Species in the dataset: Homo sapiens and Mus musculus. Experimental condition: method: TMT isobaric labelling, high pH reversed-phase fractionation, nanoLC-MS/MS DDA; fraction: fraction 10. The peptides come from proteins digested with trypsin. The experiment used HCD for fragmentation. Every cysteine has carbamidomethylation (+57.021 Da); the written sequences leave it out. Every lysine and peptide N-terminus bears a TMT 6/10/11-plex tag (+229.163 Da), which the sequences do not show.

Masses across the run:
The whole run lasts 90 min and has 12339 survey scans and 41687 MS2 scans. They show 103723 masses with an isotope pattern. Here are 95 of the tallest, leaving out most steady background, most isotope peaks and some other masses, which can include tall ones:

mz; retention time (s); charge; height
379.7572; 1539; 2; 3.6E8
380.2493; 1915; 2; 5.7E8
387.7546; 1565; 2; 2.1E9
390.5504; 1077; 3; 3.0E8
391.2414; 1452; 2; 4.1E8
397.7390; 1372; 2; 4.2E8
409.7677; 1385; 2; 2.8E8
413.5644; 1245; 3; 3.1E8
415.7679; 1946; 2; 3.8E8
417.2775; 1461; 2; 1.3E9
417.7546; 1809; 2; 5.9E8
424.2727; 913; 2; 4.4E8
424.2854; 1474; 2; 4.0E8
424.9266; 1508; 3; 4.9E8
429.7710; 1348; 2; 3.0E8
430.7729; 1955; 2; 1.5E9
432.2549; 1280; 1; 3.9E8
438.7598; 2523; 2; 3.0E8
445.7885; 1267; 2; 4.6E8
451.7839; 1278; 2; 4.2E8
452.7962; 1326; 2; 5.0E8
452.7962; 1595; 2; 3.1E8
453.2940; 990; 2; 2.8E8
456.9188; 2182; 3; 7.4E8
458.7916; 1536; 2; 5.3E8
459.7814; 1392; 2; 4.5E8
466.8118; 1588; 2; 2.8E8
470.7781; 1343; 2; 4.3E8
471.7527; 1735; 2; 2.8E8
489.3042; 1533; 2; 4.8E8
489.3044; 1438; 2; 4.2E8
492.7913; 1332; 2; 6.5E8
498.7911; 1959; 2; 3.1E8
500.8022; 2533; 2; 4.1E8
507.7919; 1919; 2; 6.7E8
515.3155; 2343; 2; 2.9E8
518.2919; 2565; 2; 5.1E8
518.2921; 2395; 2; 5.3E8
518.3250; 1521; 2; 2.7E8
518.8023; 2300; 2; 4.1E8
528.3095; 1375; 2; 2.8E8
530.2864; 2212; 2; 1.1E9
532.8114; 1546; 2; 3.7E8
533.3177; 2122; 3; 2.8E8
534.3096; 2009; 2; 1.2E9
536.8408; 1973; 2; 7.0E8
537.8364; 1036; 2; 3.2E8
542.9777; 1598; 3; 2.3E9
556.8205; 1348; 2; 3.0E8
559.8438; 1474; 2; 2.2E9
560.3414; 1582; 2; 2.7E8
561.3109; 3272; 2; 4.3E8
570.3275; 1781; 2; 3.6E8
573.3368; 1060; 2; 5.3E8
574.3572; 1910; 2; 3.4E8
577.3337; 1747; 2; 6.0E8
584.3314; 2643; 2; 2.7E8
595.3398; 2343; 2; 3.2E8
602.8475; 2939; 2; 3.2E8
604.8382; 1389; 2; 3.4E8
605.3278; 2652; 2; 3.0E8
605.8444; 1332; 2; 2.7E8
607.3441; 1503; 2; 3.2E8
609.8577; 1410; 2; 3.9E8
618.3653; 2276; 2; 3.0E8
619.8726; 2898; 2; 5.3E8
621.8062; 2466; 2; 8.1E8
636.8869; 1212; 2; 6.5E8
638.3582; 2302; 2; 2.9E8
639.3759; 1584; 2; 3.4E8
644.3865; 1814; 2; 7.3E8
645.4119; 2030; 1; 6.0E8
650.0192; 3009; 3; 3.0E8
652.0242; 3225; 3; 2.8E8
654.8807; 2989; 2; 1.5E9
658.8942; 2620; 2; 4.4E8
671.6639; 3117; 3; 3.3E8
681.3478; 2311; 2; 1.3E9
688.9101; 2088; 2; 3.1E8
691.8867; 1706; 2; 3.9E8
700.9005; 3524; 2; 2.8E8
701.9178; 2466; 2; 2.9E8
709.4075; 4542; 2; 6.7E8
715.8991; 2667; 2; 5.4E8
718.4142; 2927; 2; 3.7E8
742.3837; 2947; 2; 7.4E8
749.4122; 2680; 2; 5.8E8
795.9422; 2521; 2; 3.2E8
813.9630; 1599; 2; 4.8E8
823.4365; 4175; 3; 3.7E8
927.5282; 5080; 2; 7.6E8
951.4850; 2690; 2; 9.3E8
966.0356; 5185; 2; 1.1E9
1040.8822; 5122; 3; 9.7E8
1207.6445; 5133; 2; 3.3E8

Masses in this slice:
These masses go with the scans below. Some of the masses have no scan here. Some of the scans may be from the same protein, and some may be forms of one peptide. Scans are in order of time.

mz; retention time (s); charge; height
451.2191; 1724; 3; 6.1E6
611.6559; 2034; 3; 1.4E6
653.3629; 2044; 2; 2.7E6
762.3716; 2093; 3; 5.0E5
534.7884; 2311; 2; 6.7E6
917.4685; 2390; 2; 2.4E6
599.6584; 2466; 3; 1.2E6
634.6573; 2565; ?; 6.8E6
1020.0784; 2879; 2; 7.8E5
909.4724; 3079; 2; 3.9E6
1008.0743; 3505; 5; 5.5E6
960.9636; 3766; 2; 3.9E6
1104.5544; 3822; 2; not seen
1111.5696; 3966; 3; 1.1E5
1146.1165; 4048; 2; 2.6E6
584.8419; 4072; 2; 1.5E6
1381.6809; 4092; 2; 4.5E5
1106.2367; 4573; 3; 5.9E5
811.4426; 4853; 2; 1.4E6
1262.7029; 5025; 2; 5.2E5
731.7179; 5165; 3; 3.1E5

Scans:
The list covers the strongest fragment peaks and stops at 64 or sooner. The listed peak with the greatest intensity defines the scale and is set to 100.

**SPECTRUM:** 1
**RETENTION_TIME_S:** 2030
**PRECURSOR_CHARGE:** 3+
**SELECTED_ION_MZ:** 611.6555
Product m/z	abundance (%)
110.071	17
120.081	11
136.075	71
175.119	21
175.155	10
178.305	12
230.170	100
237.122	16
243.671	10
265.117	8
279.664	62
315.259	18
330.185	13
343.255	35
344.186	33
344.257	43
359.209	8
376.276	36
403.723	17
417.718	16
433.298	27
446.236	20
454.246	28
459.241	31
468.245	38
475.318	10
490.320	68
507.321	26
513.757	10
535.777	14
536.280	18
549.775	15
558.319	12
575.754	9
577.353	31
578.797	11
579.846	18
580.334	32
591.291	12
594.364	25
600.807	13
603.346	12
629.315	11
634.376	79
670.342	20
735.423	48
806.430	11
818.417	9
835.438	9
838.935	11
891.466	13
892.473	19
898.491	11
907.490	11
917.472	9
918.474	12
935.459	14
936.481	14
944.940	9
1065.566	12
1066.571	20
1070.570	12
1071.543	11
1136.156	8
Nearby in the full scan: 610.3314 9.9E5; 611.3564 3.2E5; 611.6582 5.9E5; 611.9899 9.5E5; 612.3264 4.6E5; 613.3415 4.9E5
First choice: RGDEFTYTGSGGK
Estimated confidence: confident, 99%
Interpreted peaks: whole tag = 230.17 | y5+ = 634.38 | imm(Y) = 136.08 | y3+ = 490.32 | b3++ = 279.66 | y6+ = 735.42 | b6++ = 468.25 | y1+ = 376.28 | b4++ = 344.19 | y4+ = 577.35 | b6-H2O++ = 459.24 | y2+ = 433.30 | b4-NH3+ = 670.34 | b5++ = 417.72 | int TY-CO = 237.12 | b7++ = 549.78 | b3+ = 558.32 | b8-H2O++ = 591.29 | y7+ = 898.49 | imm(F) = 120.08 | y10-H2O++ = 629.32 | b6-H2O+ = 917.47 | y6-H2O++ = 359.21 | int TY = 265.12

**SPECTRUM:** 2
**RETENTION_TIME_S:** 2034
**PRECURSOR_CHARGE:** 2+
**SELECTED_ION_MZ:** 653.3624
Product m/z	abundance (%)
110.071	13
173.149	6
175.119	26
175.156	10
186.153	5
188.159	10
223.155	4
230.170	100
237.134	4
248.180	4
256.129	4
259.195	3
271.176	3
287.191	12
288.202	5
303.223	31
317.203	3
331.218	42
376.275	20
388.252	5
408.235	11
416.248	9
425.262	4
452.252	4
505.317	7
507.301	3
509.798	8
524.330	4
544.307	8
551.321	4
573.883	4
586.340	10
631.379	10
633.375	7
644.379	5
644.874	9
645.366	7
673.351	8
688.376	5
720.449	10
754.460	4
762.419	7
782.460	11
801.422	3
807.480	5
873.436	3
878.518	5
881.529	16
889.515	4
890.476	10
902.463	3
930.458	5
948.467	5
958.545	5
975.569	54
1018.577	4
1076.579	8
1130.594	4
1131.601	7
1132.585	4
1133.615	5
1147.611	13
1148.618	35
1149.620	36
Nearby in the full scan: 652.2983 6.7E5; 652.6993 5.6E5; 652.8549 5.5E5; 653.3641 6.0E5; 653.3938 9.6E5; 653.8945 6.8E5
First choice: WQEGAEK
Estimated confidence: probable, 90%
Interpreted peaks: whole tag = 230.17 | y1+ = 376.28 | y6+ = 890.48 | b1+ = 416.25 | b2+ = 544.31 | b3+ = 673.35 | y5+ = 762.42 | y4+ = 633.38 | y2+ = 505.32 | a1+ = 388.25 | b6+ = 930.46

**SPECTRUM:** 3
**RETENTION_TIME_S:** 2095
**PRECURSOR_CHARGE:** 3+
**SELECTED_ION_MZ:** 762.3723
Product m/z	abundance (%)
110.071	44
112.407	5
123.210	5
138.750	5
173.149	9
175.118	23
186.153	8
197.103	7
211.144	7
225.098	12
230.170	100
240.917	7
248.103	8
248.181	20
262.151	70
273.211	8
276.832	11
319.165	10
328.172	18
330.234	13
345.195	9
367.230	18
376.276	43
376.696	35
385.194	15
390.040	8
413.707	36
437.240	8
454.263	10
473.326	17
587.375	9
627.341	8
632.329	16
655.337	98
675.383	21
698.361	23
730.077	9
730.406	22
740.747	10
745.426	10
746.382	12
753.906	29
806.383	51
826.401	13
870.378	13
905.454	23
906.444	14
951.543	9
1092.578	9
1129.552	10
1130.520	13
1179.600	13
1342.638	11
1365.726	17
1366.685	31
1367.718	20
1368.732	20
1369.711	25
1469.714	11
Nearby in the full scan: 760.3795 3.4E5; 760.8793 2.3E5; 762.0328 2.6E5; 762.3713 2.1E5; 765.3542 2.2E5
First choice: no peptide assigned

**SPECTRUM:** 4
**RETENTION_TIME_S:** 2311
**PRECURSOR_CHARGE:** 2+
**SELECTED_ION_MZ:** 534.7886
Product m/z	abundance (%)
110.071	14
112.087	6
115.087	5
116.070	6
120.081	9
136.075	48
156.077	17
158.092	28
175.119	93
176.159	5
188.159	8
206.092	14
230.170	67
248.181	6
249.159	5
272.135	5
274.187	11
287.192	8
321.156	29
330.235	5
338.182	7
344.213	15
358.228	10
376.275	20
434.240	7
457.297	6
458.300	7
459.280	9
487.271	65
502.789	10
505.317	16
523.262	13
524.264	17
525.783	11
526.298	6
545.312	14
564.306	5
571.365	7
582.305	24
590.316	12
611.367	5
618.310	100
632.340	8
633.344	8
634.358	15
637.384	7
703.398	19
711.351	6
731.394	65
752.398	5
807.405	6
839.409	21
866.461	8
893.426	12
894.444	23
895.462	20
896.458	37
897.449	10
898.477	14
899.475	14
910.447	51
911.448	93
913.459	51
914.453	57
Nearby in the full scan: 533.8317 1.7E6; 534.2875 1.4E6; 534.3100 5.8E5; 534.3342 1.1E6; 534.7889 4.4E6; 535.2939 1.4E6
First choice: GAEMLYR
Estimated confidence: confident, 98%
Interpreted peaks: b4+ = 618.31 | y1+ = 175.12 | whole tag = 230.17 | b5+ = 731.39 | b3+ = 487.27 | imm(Y) = 136.08 | y2-NH3+ = 321.16 | y1-NH3+ = 158.09 | y4+ = 582.31 | a5+ = 703.40 | a4+ = 590.32 | precursor-H2O++ = 525.78 | b2+ = 358.23 | a3+ = 459.28 | b1+ = 287.19 | y2+ = 338.18 | y3-NH3+ = 434.24 | imm(R-NH3) = 112.09 | y5+ = 711.35 | a2+ = 330.24

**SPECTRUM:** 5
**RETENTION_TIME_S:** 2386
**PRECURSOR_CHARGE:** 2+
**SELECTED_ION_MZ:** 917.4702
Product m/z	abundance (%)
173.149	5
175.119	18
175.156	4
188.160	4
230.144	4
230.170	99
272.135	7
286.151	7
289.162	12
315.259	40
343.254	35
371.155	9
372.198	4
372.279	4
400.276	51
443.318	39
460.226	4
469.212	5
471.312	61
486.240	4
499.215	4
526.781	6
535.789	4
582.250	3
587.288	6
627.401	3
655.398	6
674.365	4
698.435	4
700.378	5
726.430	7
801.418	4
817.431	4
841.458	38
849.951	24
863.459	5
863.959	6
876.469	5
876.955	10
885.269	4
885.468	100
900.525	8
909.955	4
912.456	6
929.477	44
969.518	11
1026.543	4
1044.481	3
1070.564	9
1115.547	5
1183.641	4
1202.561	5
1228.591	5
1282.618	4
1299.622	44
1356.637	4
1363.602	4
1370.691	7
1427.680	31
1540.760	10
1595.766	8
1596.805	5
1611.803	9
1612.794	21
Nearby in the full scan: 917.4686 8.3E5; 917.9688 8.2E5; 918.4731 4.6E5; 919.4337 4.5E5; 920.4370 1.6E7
First choice: IGAPSADQTLTNM(ox)NR
Estimated confidence: confident, 99%
Interpreted peaks: precursor-CH4SO++ = 885.47 | whole tag = 230.17 | b3+ = 471.31 | b2+ = 400.28 | y8-CH4SO+ = 929.48 | y12-CH4SO+ = 1299.62 | a1+ = 315.26 | a3+ = 443.32 | b7+ = 841.46 | b1+ = 343.25 | y14-CH4SO+ = 1427.68 | y1+ = 175.12 | y2+ = 289.16 | b8+ = 969.52 | int PSAD = 371.16 | b9+ = 1070.56 | b6+ = 726.43 | y2-NH3+ = 272.14 | y5-CH4SO+ = 587.29 | b5+ = 655.40 | y10-CH4SO+ = 1115.55 | b10+ = 1183.64 | a6+ = 698.44 | int PSADQ = 499.22 | y4-CH4SO+ = 486.24 | y7-CH4SO+ = 801.42 | a2+ = 372.28 | y3-CH4SO+ = 372.20 | a5+ = 627.40

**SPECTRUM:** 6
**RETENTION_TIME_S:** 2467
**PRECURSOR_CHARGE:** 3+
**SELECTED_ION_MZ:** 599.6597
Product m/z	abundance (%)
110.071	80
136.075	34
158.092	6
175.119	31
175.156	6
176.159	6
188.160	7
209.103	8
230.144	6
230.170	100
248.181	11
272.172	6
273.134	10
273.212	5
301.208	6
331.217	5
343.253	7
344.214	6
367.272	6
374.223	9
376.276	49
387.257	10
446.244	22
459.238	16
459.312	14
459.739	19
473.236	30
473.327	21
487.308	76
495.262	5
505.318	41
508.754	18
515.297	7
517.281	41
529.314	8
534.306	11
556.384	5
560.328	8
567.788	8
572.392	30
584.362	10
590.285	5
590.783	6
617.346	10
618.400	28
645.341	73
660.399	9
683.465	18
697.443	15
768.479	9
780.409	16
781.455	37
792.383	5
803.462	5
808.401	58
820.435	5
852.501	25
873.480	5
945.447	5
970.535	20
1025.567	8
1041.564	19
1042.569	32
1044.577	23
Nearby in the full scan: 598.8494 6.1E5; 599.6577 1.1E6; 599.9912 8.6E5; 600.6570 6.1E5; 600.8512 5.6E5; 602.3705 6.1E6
First choice: TDAQYHAYIEK
Estimated confidence: confident, 99%
Interpreted peaks: whole tag = 230.17 | imm(H) = 110.07 | y2-H2O+ = 487.31 | b4+ = 645.34 | b5+ = 808.40 | y1+ = 376.28 | b3+ = 517.28 | y2+ = 505.32 | imm(Y) = 136.08 | b6++ = 473.24 | y3+ = 618.40 | y5+ = 852.50 | b2+ = 446.24 | b7++ = 508.75 | a5+ = 780.41 | a4+ = 617.35 | int HA = 209.10 | b8++ iso1 = 590.78 | b1+ = 331.22 | b8++ = 590.29

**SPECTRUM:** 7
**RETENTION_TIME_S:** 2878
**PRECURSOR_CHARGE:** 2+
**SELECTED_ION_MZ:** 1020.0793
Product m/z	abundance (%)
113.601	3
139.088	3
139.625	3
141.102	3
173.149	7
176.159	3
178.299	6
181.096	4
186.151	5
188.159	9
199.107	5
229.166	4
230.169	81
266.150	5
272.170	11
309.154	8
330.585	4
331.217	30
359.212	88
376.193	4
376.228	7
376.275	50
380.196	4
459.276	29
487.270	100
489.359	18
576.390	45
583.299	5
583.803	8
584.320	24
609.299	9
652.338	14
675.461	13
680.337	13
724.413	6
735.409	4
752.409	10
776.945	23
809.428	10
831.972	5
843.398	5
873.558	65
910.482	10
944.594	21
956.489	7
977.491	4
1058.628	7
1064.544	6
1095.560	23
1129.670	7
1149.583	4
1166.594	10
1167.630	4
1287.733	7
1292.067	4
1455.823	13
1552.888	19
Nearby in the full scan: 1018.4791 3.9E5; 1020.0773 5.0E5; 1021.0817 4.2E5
First choice: EQPPAGTANAPTVSIK
Estimated confidence: confident, 99%
Interpreted peaks: b2+ = 487.27 | b1+ = 359.21 | whole tag = 230.17 | y6+ = 873.56 | y1+ = 376.28 | y3+ = 576.39 | a1+ = 331.22 | a2+ = 459.28 | b3+ = 584.32 | y14++ = 776.95 | b9+ = 1095.56 | y7+ = 944.59 | y14+ = 1552.89 | y2+ = 489.36 | y4+ = 675.46 | y13+ = 1455.82 | b10+ = 1166.59 | b5+ = 752.41 | b6+ = 809.43 | b7+ = 910.48 | y11+ = 1287.73 | y9+ = 1129.67 | y8+ = 1058.63 | a5+ = 724.41 | int PT = 199.11 | y15-H2O++ = 831.97 | int PPA = 266.15 | int PT-H2O = 181.10 | b10-NH3+ = 1149.58

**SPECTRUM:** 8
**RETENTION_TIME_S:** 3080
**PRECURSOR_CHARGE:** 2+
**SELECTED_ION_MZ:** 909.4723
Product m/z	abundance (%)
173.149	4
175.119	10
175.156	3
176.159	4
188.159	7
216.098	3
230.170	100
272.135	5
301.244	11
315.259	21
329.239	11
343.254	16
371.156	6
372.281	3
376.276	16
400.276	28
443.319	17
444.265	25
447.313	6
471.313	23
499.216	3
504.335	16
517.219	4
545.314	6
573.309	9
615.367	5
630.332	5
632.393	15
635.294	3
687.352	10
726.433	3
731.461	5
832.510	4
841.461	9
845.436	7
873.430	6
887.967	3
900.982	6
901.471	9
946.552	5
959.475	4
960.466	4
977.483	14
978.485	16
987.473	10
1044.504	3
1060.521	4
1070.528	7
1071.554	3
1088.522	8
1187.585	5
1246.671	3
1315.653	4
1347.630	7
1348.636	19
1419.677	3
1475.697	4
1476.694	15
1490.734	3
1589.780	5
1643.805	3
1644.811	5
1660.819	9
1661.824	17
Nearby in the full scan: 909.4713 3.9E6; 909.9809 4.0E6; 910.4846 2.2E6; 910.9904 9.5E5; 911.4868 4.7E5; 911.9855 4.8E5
Compared with scan 5, the neutral mass is about 16.00 Da lighter. Recurring here: that scan's b1+, b2+, b3+, b6+, b7+ and y1+.
First choice: IGAPSADQTLTNMNR
Estimated confidence: confident, 99%
Interpreted peaks: whole tag = 230.17 | b2+ = 400.28 | b3+ = 471.31 | a1+ = 315.26 | a3+ = 443.32 | b1+ = 343.25 | y8+ iso1 = 978.49 | y8+ = 977.48 | y1+ = 175.12 | b7+ = 841.46 | y12+ = 1347.63 | int PSAD = 371.16 | y2-NH3+ = 272.14 | y4-NH3+ = 517.22 | y8-H2O+ = 959.48 | y14+ = 1475.70 | y5+ = 635.29 | b6+ = 726.43 | int PSADQ = 499.22 | a2+ = 372.28
Likely also present: VDEGGWNTVQGAK, charge 2, m/z 909.99; its peaks: y1+ = 376.28 | b2+ = 444.27 | y2+ = 447.31 | y3+ = 504.34 | b3+ = 573.31 | b4+ = 630.33 | y4+ = 632.39 | b5+ = 687.35 | y5+ = 731.46 | y6+ = 832.51 | b6+ = 873.43 | y7+ = 946.55 | b7+ = 987.47 | b8+ = 1088.52 | b9+ = 1187.59 | y10+ = 1246.67 | b10+ = 1315.65 | y12+ = 1490.73

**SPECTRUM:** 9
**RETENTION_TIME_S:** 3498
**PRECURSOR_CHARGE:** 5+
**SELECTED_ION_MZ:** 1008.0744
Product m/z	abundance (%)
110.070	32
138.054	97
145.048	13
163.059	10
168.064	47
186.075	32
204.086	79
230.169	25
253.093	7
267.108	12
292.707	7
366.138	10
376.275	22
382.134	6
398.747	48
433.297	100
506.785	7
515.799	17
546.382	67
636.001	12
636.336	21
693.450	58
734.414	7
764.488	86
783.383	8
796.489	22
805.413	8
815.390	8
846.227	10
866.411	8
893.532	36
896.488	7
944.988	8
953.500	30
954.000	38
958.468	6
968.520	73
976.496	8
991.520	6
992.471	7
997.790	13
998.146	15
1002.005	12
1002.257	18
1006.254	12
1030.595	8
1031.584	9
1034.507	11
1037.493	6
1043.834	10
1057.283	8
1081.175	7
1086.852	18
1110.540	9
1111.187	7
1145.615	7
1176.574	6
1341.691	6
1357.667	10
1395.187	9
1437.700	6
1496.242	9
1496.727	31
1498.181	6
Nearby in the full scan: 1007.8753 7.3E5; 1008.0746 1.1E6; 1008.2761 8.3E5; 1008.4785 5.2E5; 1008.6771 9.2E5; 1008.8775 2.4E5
First choice: no confident match

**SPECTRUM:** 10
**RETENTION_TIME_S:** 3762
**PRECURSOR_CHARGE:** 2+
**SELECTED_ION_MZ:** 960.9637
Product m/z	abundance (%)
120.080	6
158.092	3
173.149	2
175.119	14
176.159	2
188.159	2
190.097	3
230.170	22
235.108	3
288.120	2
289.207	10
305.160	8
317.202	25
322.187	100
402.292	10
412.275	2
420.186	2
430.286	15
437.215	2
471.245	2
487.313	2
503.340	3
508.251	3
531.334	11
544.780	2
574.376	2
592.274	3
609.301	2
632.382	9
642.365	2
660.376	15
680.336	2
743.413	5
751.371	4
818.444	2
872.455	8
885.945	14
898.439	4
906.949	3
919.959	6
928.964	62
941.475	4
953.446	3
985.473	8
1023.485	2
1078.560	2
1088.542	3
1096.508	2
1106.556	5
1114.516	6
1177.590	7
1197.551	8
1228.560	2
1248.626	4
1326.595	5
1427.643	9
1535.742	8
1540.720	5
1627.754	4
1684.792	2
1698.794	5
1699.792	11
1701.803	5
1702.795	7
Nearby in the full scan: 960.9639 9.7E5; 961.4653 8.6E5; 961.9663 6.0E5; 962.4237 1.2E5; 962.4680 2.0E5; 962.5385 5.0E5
First choice: SITEM(ox)ESFAATADFR
Estimated confidence: confident, 99%
Interpreted peaks: y2+ = 322.19 | precursor-CH4SO++ = 928.96 | b1+ = 317.20 | whole tag = 230.17 | b4+ = 660.38 | b2+ = 430.29 | y1+ = 175.12 | b3+ = 531.33 | a2+ = 402.29 | a1+ = 289.21 | y13-CH4SO+ = 1427.64 | a4+ = 632.38 | b13-CH4SO+ = 1535.74 | y9+ = 985.47 | y2-NH3+ = 305.16 | b6-CH4SO+ = 872.46 | y11-CH4SO+ = 1197.55 | b9-CH4SO+ = 1177.59 | imm(F) = 120.08 | y10+ = 1114.52 | b5-CH4SO+ = 743.41 | b8-CH4SO+ = 1106.56 | y12-CH4SO+ = 1326.60 | y14-CH4SO+ = 1540.72 | y8+ = 898.44 | b10-CH4SO+ = 1248.63 | y7+ = 751.37 | y1-NH3+ = 158.09 | int SF = 235.11 | a3+ = 503.34 | y5-NH3+ = 592.27 | y4+ = 508.25 | y6+ = 680.34 | y5+ = 609.30 | b7+ = 1023.49 | b2-H2O+ = 412.28 | int TAD = 288.12 | y3+ = 437.22 | y3-NH3+ = 420.19 | b4-H2O+ = 642.37 | y10-H2O+ = 1096.51

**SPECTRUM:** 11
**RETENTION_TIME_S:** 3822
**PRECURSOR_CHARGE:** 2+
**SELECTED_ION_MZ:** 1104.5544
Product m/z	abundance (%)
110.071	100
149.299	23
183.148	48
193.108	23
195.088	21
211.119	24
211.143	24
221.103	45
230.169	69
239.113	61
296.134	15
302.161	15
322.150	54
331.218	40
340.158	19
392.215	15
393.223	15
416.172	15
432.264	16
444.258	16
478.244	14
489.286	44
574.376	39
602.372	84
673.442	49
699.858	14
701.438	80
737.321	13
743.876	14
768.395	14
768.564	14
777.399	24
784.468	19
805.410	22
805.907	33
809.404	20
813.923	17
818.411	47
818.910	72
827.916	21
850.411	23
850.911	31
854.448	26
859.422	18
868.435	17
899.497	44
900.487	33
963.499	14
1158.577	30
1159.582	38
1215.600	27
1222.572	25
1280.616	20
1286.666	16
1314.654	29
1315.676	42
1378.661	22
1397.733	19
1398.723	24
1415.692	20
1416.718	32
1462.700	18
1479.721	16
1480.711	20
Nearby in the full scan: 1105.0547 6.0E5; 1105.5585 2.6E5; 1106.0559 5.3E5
First choice: no peptide assigned

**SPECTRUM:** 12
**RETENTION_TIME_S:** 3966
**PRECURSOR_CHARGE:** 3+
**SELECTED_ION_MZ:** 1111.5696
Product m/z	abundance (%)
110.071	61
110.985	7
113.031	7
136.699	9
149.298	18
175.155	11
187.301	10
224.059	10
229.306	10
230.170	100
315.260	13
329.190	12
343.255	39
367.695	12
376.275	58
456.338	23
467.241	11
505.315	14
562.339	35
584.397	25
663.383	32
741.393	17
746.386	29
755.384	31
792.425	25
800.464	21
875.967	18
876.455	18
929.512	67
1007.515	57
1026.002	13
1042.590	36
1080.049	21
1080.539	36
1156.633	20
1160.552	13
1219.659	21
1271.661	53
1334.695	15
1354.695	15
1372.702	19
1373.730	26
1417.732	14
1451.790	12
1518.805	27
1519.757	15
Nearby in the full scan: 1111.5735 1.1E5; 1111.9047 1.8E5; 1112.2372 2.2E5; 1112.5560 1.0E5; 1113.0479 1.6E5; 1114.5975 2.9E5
First choice: LIQSEEINDTHIQTM(ox)DLVSQETGEK
Estimated confidence: confident, 99%
Interpreted peaks: whole tag = 230.17 | b6+ = 929.51 | imm(H) = 110.07 | y1+ = 376.28 | y7+ = 1007.52 | b9+ = 1271.66 | b1+ = 343.26 | y17-NH3++ = 1080.54 | b7+ = 1042.59 | y3+ = 562.34 | y4+ = 663.38 | b11++ = 755.38 | b11-H2O++ = 746.39 | y5+ = 792.43 | b3+ = 584.40 | b2+ = 456.34 | b5+ = 800.46 | y9+ = 1219.66 | b8+ = 1156.63 | b10+ = 1372.70 | b13++ = 875.97 | b10-H2O+ = 1354.70 | y10+ = 1334.70 | y11-CH4SO+ = 1417.73 | y2+ = 505.32 | a1+ = 315.26

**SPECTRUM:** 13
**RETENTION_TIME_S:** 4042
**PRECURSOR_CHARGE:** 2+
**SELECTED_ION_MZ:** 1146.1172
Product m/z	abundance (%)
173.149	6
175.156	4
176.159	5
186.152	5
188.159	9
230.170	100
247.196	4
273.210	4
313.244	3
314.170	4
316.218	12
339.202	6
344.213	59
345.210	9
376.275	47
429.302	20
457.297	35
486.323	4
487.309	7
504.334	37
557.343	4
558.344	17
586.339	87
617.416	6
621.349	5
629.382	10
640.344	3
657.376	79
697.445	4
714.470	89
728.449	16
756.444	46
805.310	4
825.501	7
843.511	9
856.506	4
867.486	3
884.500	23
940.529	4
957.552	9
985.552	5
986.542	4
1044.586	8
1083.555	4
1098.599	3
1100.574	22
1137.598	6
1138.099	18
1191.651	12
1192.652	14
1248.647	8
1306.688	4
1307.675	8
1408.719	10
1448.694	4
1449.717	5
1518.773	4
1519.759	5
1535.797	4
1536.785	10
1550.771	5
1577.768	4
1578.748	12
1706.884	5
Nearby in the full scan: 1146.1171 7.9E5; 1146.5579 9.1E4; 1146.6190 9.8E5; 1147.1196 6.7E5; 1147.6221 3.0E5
First choice: NLEAVQTDFSNEPLQK
Estimated confidence: confident, 99%
Interpreted peaks: whole tag = 230.17 | y4+ = 714.47 | b3+ = 586.34 | b4+ = 657.38 | b1+ = 344.21 | y1+ = 376.28 | b5+ = 756.44 | y2+ = 504.33 | b2+ = 457.30 | b6+ = 884.50 | b8+ = 1100.57 | a2+ = 429.30 | a3+ = 558.34 | a5+ = 728.45 | y8+ iso1 = 1192.65 | a1+ = 316.22 | y8+ = 1191.65 | a4+ = 629.38 | y5+ = 843.51 | y6+ = 957.55 | y7+ = 1044.59 | y5-H2O+ = 825.50 | y2-NH3+ = 487.31 | int PLQ = 339.20 | y3+ = 617.42 | precursor-NH3++ = 1137.60 | b7+ = 985.55 | y9+ = 1306.69 | b12+ = 1577.77 | b8-NH3+ = 1083.56 | y2-H2O+ = 486.32 | int LEA = 314.17 | y4-NH3+ = 697.45 | y11+ = 1535.80 | y6-NH3+ = 940.53 | a6+ = 856.51 | y11-NH3+ = 1518.77 | b6-NH3+ = 867.49 | b4-NH3+ = 640.34

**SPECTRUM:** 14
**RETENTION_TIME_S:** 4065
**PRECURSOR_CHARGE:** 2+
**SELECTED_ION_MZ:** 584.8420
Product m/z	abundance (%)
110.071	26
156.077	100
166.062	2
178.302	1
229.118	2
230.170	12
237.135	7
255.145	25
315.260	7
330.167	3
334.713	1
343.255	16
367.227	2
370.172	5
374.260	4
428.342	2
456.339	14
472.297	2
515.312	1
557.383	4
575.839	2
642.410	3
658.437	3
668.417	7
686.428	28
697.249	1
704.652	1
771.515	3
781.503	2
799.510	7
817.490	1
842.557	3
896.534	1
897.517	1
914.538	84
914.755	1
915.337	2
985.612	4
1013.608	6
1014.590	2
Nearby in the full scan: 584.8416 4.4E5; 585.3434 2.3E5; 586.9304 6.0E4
First choice: LLETIDVH
Estimated confidence: confident, 99%
Interpreted peaks: y1+ = 156.08 | b6+ = 914.54 | b4+ = 686.43 | imm(H) = 110.07 | y2+ = 255.15 | b1+ = 343.26 | b2+ = 456.34 | whole tag = 230.17 | b5+ = 799.51 | y2-H2O+ = 237.14 | b4-H2O+ = 668.42 | a1+ = 315.26 | b7+ = 1013.61 | y3+ = 370.17 | a3+ = 557.38 | a7+ = 985.61 | a5+ = 771.52 | int TID = 330.17 | a4+ = 658.44 | b5-H2O+ = 781.50 | int ID = 229.12 | precursor-H2O++ = 575.84 | a2+ = 428.34 | b6-H2O+ = 896.53

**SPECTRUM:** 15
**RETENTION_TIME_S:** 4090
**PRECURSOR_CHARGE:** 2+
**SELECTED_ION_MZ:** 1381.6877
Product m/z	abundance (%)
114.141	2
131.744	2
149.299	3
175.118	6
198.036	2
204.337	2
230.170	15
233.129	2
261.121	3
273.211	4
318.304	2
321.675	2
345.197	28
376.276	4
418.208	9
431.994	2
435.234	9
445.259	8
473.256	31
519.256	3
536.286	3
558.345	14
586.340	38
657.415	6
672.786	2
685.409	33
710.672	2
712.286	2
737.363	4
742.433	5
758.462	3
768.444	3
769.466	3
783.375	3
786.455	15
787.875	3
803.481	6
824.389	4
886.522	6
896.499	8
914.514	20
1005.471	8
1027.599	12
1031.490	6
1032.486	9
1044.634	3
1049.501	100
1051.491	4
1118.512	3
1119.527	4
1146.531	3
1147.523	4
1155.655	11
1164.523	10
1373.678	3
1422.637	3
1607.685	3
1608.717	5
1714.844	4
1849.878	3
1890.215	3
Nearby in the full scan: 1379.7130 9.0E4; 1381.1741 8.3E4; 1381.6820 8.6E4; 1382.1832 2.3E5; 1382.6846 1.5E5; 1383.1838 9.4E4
First choice: DQLVTQLQWQEN(deam)GPASSNTPYR
Estimated confidence: probable, 90%
Interpreted peaks: y10+ = 1049.50 | b3+ = 586.34 | b4+ = 685.41 | b2+ = 473.26 | b1+ = 345.20 | b6+ = 914.51 | whole tag = 230.17 | b5+ = 786.46 | a3+ = 558.35 | b7+ = 1027.60 | b8+ = 1155.66 | y11+ = 1164.52 | y3-NH3+ = 418.21 | y3+ = 435.23 | b6-H2O+ = 896.50 | a2+ = 445.26 | y1+ = 175.12 | a4+ = 657.42 | y10-H2O+ = 1031.49 | a6+ = 886.52 | y7+ = 824.39 | y6+ = 737.36 | b5-H2O+ = 768.44 | y4+ = 536.29 | y4-NH3+ = 519.26 | a5+ = 758.46 | int PY = 261.12 | int PY-CO = 233.13

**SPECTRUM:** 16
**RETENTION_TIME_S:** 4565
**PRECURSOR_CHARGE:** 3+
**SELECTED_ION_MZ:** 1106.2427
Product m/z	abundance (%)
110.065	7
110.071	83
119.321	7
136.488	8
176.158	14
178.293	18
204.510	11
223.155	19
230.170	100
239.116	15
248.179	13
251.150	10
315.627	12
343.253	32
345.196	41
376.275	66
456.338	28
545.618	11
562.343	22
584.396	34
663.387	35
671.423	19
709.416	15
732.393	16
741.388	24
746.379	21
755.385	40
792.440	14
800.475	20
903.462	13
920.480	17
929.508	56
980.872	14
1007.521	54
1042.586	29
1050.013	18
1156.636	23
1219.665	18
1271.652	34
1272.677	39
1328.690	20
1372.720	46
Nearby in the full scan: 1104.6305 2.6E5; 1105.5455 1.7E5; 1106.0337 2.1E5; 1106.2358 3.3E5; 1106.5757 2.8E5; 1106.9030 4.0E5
Compared with scan 12, the neutral mass is about 15.98 Da lighter. Recurring here: that scan's b10+, b11++, y1+, y3+, y4+, y5+, y7+ and y9+.
First choice: LIQSEEINDTHIQTMDLVSQETGEK
Estimated confidence: probable, 90%
Interpreted peaks: whole tag = 230.17 | imm(H) = 110.07 | y1+ = 376.28 | b6+ = 929.51 | y7+ = 1007.52 | b10+ = 1372.72 | b11++ = 755.39 | y4+ = 663.39 | b9+ = 1271.65 | b3+ = 584.40 | b1+ = 343.25 | b7+ = 1042.59 | b2+ = 456.34 | b8+ = 1156.64 | y3+ = 562.34 | b11-H2O++ = 746.38 | b5+ = 800.48 | int HI-CO = 223.16 | b4+ = 671.42 | y9+ = 1219.67 | y6+ = 920.48 | y5+ = 792.44 | y6-NH3+ = 903.46 | int HI = 251.15

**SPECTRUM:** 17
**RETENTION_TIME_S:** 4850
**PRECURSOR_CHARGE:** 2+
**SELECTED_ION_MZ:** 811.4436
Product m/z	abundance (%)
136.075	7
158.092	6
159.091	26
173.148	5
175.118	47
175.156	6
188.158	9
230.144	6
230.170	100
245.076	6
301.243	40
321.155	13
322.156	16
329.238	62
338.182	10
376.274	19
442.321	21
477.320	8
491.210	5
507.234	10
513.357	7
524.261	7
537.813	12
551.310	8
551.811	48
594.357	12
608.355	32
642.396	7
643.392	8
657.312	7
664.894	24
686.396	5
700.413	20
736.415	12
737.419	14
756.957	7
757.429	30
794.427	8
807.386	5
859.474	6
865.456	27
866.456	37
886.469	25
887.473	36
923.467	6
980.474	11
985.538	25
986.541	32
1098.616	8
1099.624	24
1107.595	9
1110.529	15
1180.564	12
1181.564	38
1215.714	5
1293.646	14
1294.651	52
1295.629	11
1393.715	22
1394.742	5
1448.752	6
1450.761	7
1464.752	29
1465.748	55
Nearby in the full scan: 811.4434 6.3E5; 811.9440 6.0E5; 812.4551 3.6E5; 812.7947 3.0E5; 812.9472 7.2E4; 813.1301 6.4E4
First choice: VIAEDEVLWYR
Estimated confidence: confident, 99%
Interpreted peaks: whole tag = 230.17 | b1+ = 329.24 | y1+ = 175.12 | a1+ = 301.24 | b5+ = 757.43 | y6+ = 865.46 | imm(W) = 159.09 | b6+ = 886.47 | b7+ = 985.54 | b2+ = 442.32 | y10+ = 1293.65 | y2-NH3+ = 321.16 | y5+ = 736.42 | y9+ = 1180.56 | y7+ = 980.47 | y3-NH3+ = 507.23 | y2+ = 338.18 | b8+ = 1098.62 | b3+ = 513.36 | y3+ = 524.26 | b4+ = 642.40 | imm(Y) = 136.08 | y1-NH3+ = 158.09

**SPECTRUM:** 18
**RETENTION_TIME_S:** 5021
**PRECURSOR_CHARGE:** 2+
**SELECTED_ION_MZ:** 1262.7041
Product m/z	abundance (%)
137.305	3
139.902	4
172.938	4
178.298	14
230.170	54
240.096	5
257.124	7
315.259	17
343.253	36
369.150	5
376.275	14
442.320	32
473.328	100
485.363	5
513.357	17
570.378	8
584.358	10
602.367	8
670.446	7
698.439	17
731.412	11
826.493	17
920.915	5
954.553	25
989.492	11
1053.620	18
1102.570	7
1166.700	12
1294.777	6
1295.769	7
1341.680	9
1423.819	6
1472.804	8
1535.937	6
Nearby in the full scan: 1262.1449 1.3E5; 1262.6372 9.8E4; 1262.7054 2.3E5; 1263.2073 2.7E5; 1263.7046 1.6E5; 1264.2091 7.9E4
First choice: LVAGQQQVLQQLEEEEPK
Estimated confidence: confident, 99%
Interpreted peaks: y2+ = 473.33 | whole tag = 230.17 | b1+ = 343.25 | b2+ = 442.32 | b7+ = 954.55 | b8+ = 1053.62 | b6+ = 826.49 | b3+ = 513.36 | a1+ = 315.26 | b5+ = 698.44 | y1+ = 376.28 | b9+ = 1166.70 | y6+ = 989.49 | y4+ = 731.41 | y3-H2O+ = 584.36 | y9-NH3+ = 1341.68 | b4+ = 570.38 | y3+ = 602.37 | y7+ = 1102.57 | b10+ iso1 = 1295.77 | a5+ = 670.45 | int QQ = 257.12 | b10+ = 1294.78 | a3+ = 485.36

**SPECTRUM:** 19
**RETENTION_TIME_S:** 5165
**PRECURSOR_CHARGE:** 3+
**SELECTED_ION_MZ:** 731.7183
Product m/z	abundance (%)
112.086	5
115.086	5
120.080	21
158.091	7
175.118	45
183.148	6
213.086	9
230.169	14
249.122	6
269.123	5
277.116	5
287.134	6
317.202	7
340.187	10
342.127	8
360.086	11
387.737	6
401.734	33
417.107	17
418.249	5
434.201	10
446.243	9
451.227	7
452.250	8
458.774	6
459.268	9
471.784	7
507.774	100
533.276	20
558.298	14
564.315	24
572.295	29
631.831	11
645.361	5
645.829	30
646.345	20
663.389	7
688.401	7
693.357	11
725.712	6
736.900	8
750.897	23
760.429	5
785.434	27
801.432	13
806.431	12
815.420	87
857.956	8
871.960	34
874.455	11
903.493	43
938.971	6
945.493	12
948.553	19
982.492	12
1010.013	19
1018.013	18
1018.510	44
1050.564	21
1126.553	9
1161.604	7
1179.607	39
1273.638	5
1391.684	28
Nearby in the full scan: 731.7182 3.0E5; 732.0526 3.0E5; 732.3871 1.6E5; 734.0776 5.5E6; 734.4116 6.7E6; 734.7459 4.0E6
First choice: SESIRPDEFPLEIFER
Estimated confidence: confident, 99%
Interpreted peaks: b7++ = 507.77 | b12++ = 815.42 | y1+ = 175.12 | y7+ = 903.49 | y9+ = 1179.61 | b13++ = 871.96 | b5++ = 401.73 | b9++ = 645.83 | b8++ = 572.30 | y11+ = 1391.68 | b5-NH3+ = 785.43 | y4+ = 564.32 | b11++ = 750.90 | y8+ = 1050.56 | imm(F) = 120.08 | b3+ = 533.28 | b15++ = 1010.01 | whole tag = 230.17 | b14++ = 945.49 | y6+ = 806.43 | y5+ = 693.36 | y14++ = 874.46 | int PLE = 340.19 | y3-NH3+ = 434.20 | b8-NH3+ = 1126.55 | b2+ = 446.24 | int PD = 213.09 | y7++ = 452.25 | int PDE = 342.13 | b1+ = 317.20 | y1-NH3+ = 158.09 | y9-H2O+ = 1161.60 | y3+ = 451.23 | precursor-H2O+++ = 725.71 | y2-NH3+ = 287.13 | int EF-CO = 249.12 | y15++ = 938.97 | a2+ = 418.25 | imm(R-NH3) = 112.09 | int EF = 277.12 | b9-NH3+ = 1273.64

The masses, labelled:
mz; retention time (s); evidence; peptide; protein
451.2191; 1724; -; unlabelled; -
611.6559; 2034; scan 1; RGDEFTYTGSGGK; Uhrf2
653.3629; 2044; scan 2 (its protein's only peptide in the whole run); WQEGAEK; Rhbdf2 (rests on one peptide)
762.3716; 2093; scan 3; unlabelled; -
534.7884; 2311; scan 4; GAEMLYR; Reep5 (or a close relative)
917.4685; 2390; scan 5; IGAPSADQTLTNM(ox)NR; Uhrf2
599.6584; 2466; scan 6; TDAQYHAYIEK; Msmo1
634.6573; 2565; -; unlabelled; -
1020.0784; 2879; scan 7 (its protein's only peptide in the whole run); EQPPAGTANAPTVSIK; Gabra5 (rests on one peptide)
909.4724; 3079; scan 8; IGAPSADQTLTNMNR; Uhrf2
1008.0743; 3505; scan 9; unlabelled; -
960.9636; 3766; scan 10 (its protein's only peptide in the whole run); SITEM(ox)ESFAATADFR; Rala (rests on one peptide)
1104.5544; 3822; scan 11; unlabelled; -
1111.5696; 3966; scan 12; LIQSEEINDTHIQTM(ox)DLVSQETGEK; Slk
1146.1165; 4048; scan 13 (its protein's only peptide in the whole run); NLEAVQTDFSNEPLQK; Preb (rests on one peptide)
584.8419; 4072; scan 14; LLETIDVH; Msmo1
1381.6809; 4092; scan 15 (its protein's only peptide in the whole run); DQLVTQLQWQEN(deam)GPASSNTPYR; Preb (rests on one peptide)
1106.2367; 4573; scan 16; LIQSEEINDTHIQTMDLVSQETGEK; Slk
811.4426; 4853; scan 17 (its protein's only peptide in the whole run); VIAEDEVLWYR; Fbxw8 (rests on one peptide)
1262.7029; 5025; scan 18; LVAGQQQVLQQLEEEEPK; Plcb3
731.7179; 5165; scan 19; SESIRPDEFPLEIFER; Plcb3

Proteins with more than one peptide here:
- Scans 1, 5 and 8: 2 peptides of E3 ubiquitin-protein ligase UHRF2 (Uhrf2, Q7TMI3). These scans cover residues 502-514 and 522-536 of its 803 residues.
- Scans 6 and 14: 2 peptides of Methylsterol monooxygenase 1 (Msmo1, Q9CRA4). These scans cover residues 221-228 and 274-284 of its 293 residues.
- Scans 13 and 15: 2 peptides of Guanine nucleotide-exchange factor SEC12 (Preb, Q9WUQ2). These scans cover residues 143-158 and 225-246 of its 417 residues.
- Scans 18 and 19: 2 peptides of 1-phosphatidylinositol 4,5-bisphosphate phosphodiesterase beta-3 (Plcb3, P51432). These scans cover residues 200-215 and 1150-1167 of its 1234 residues.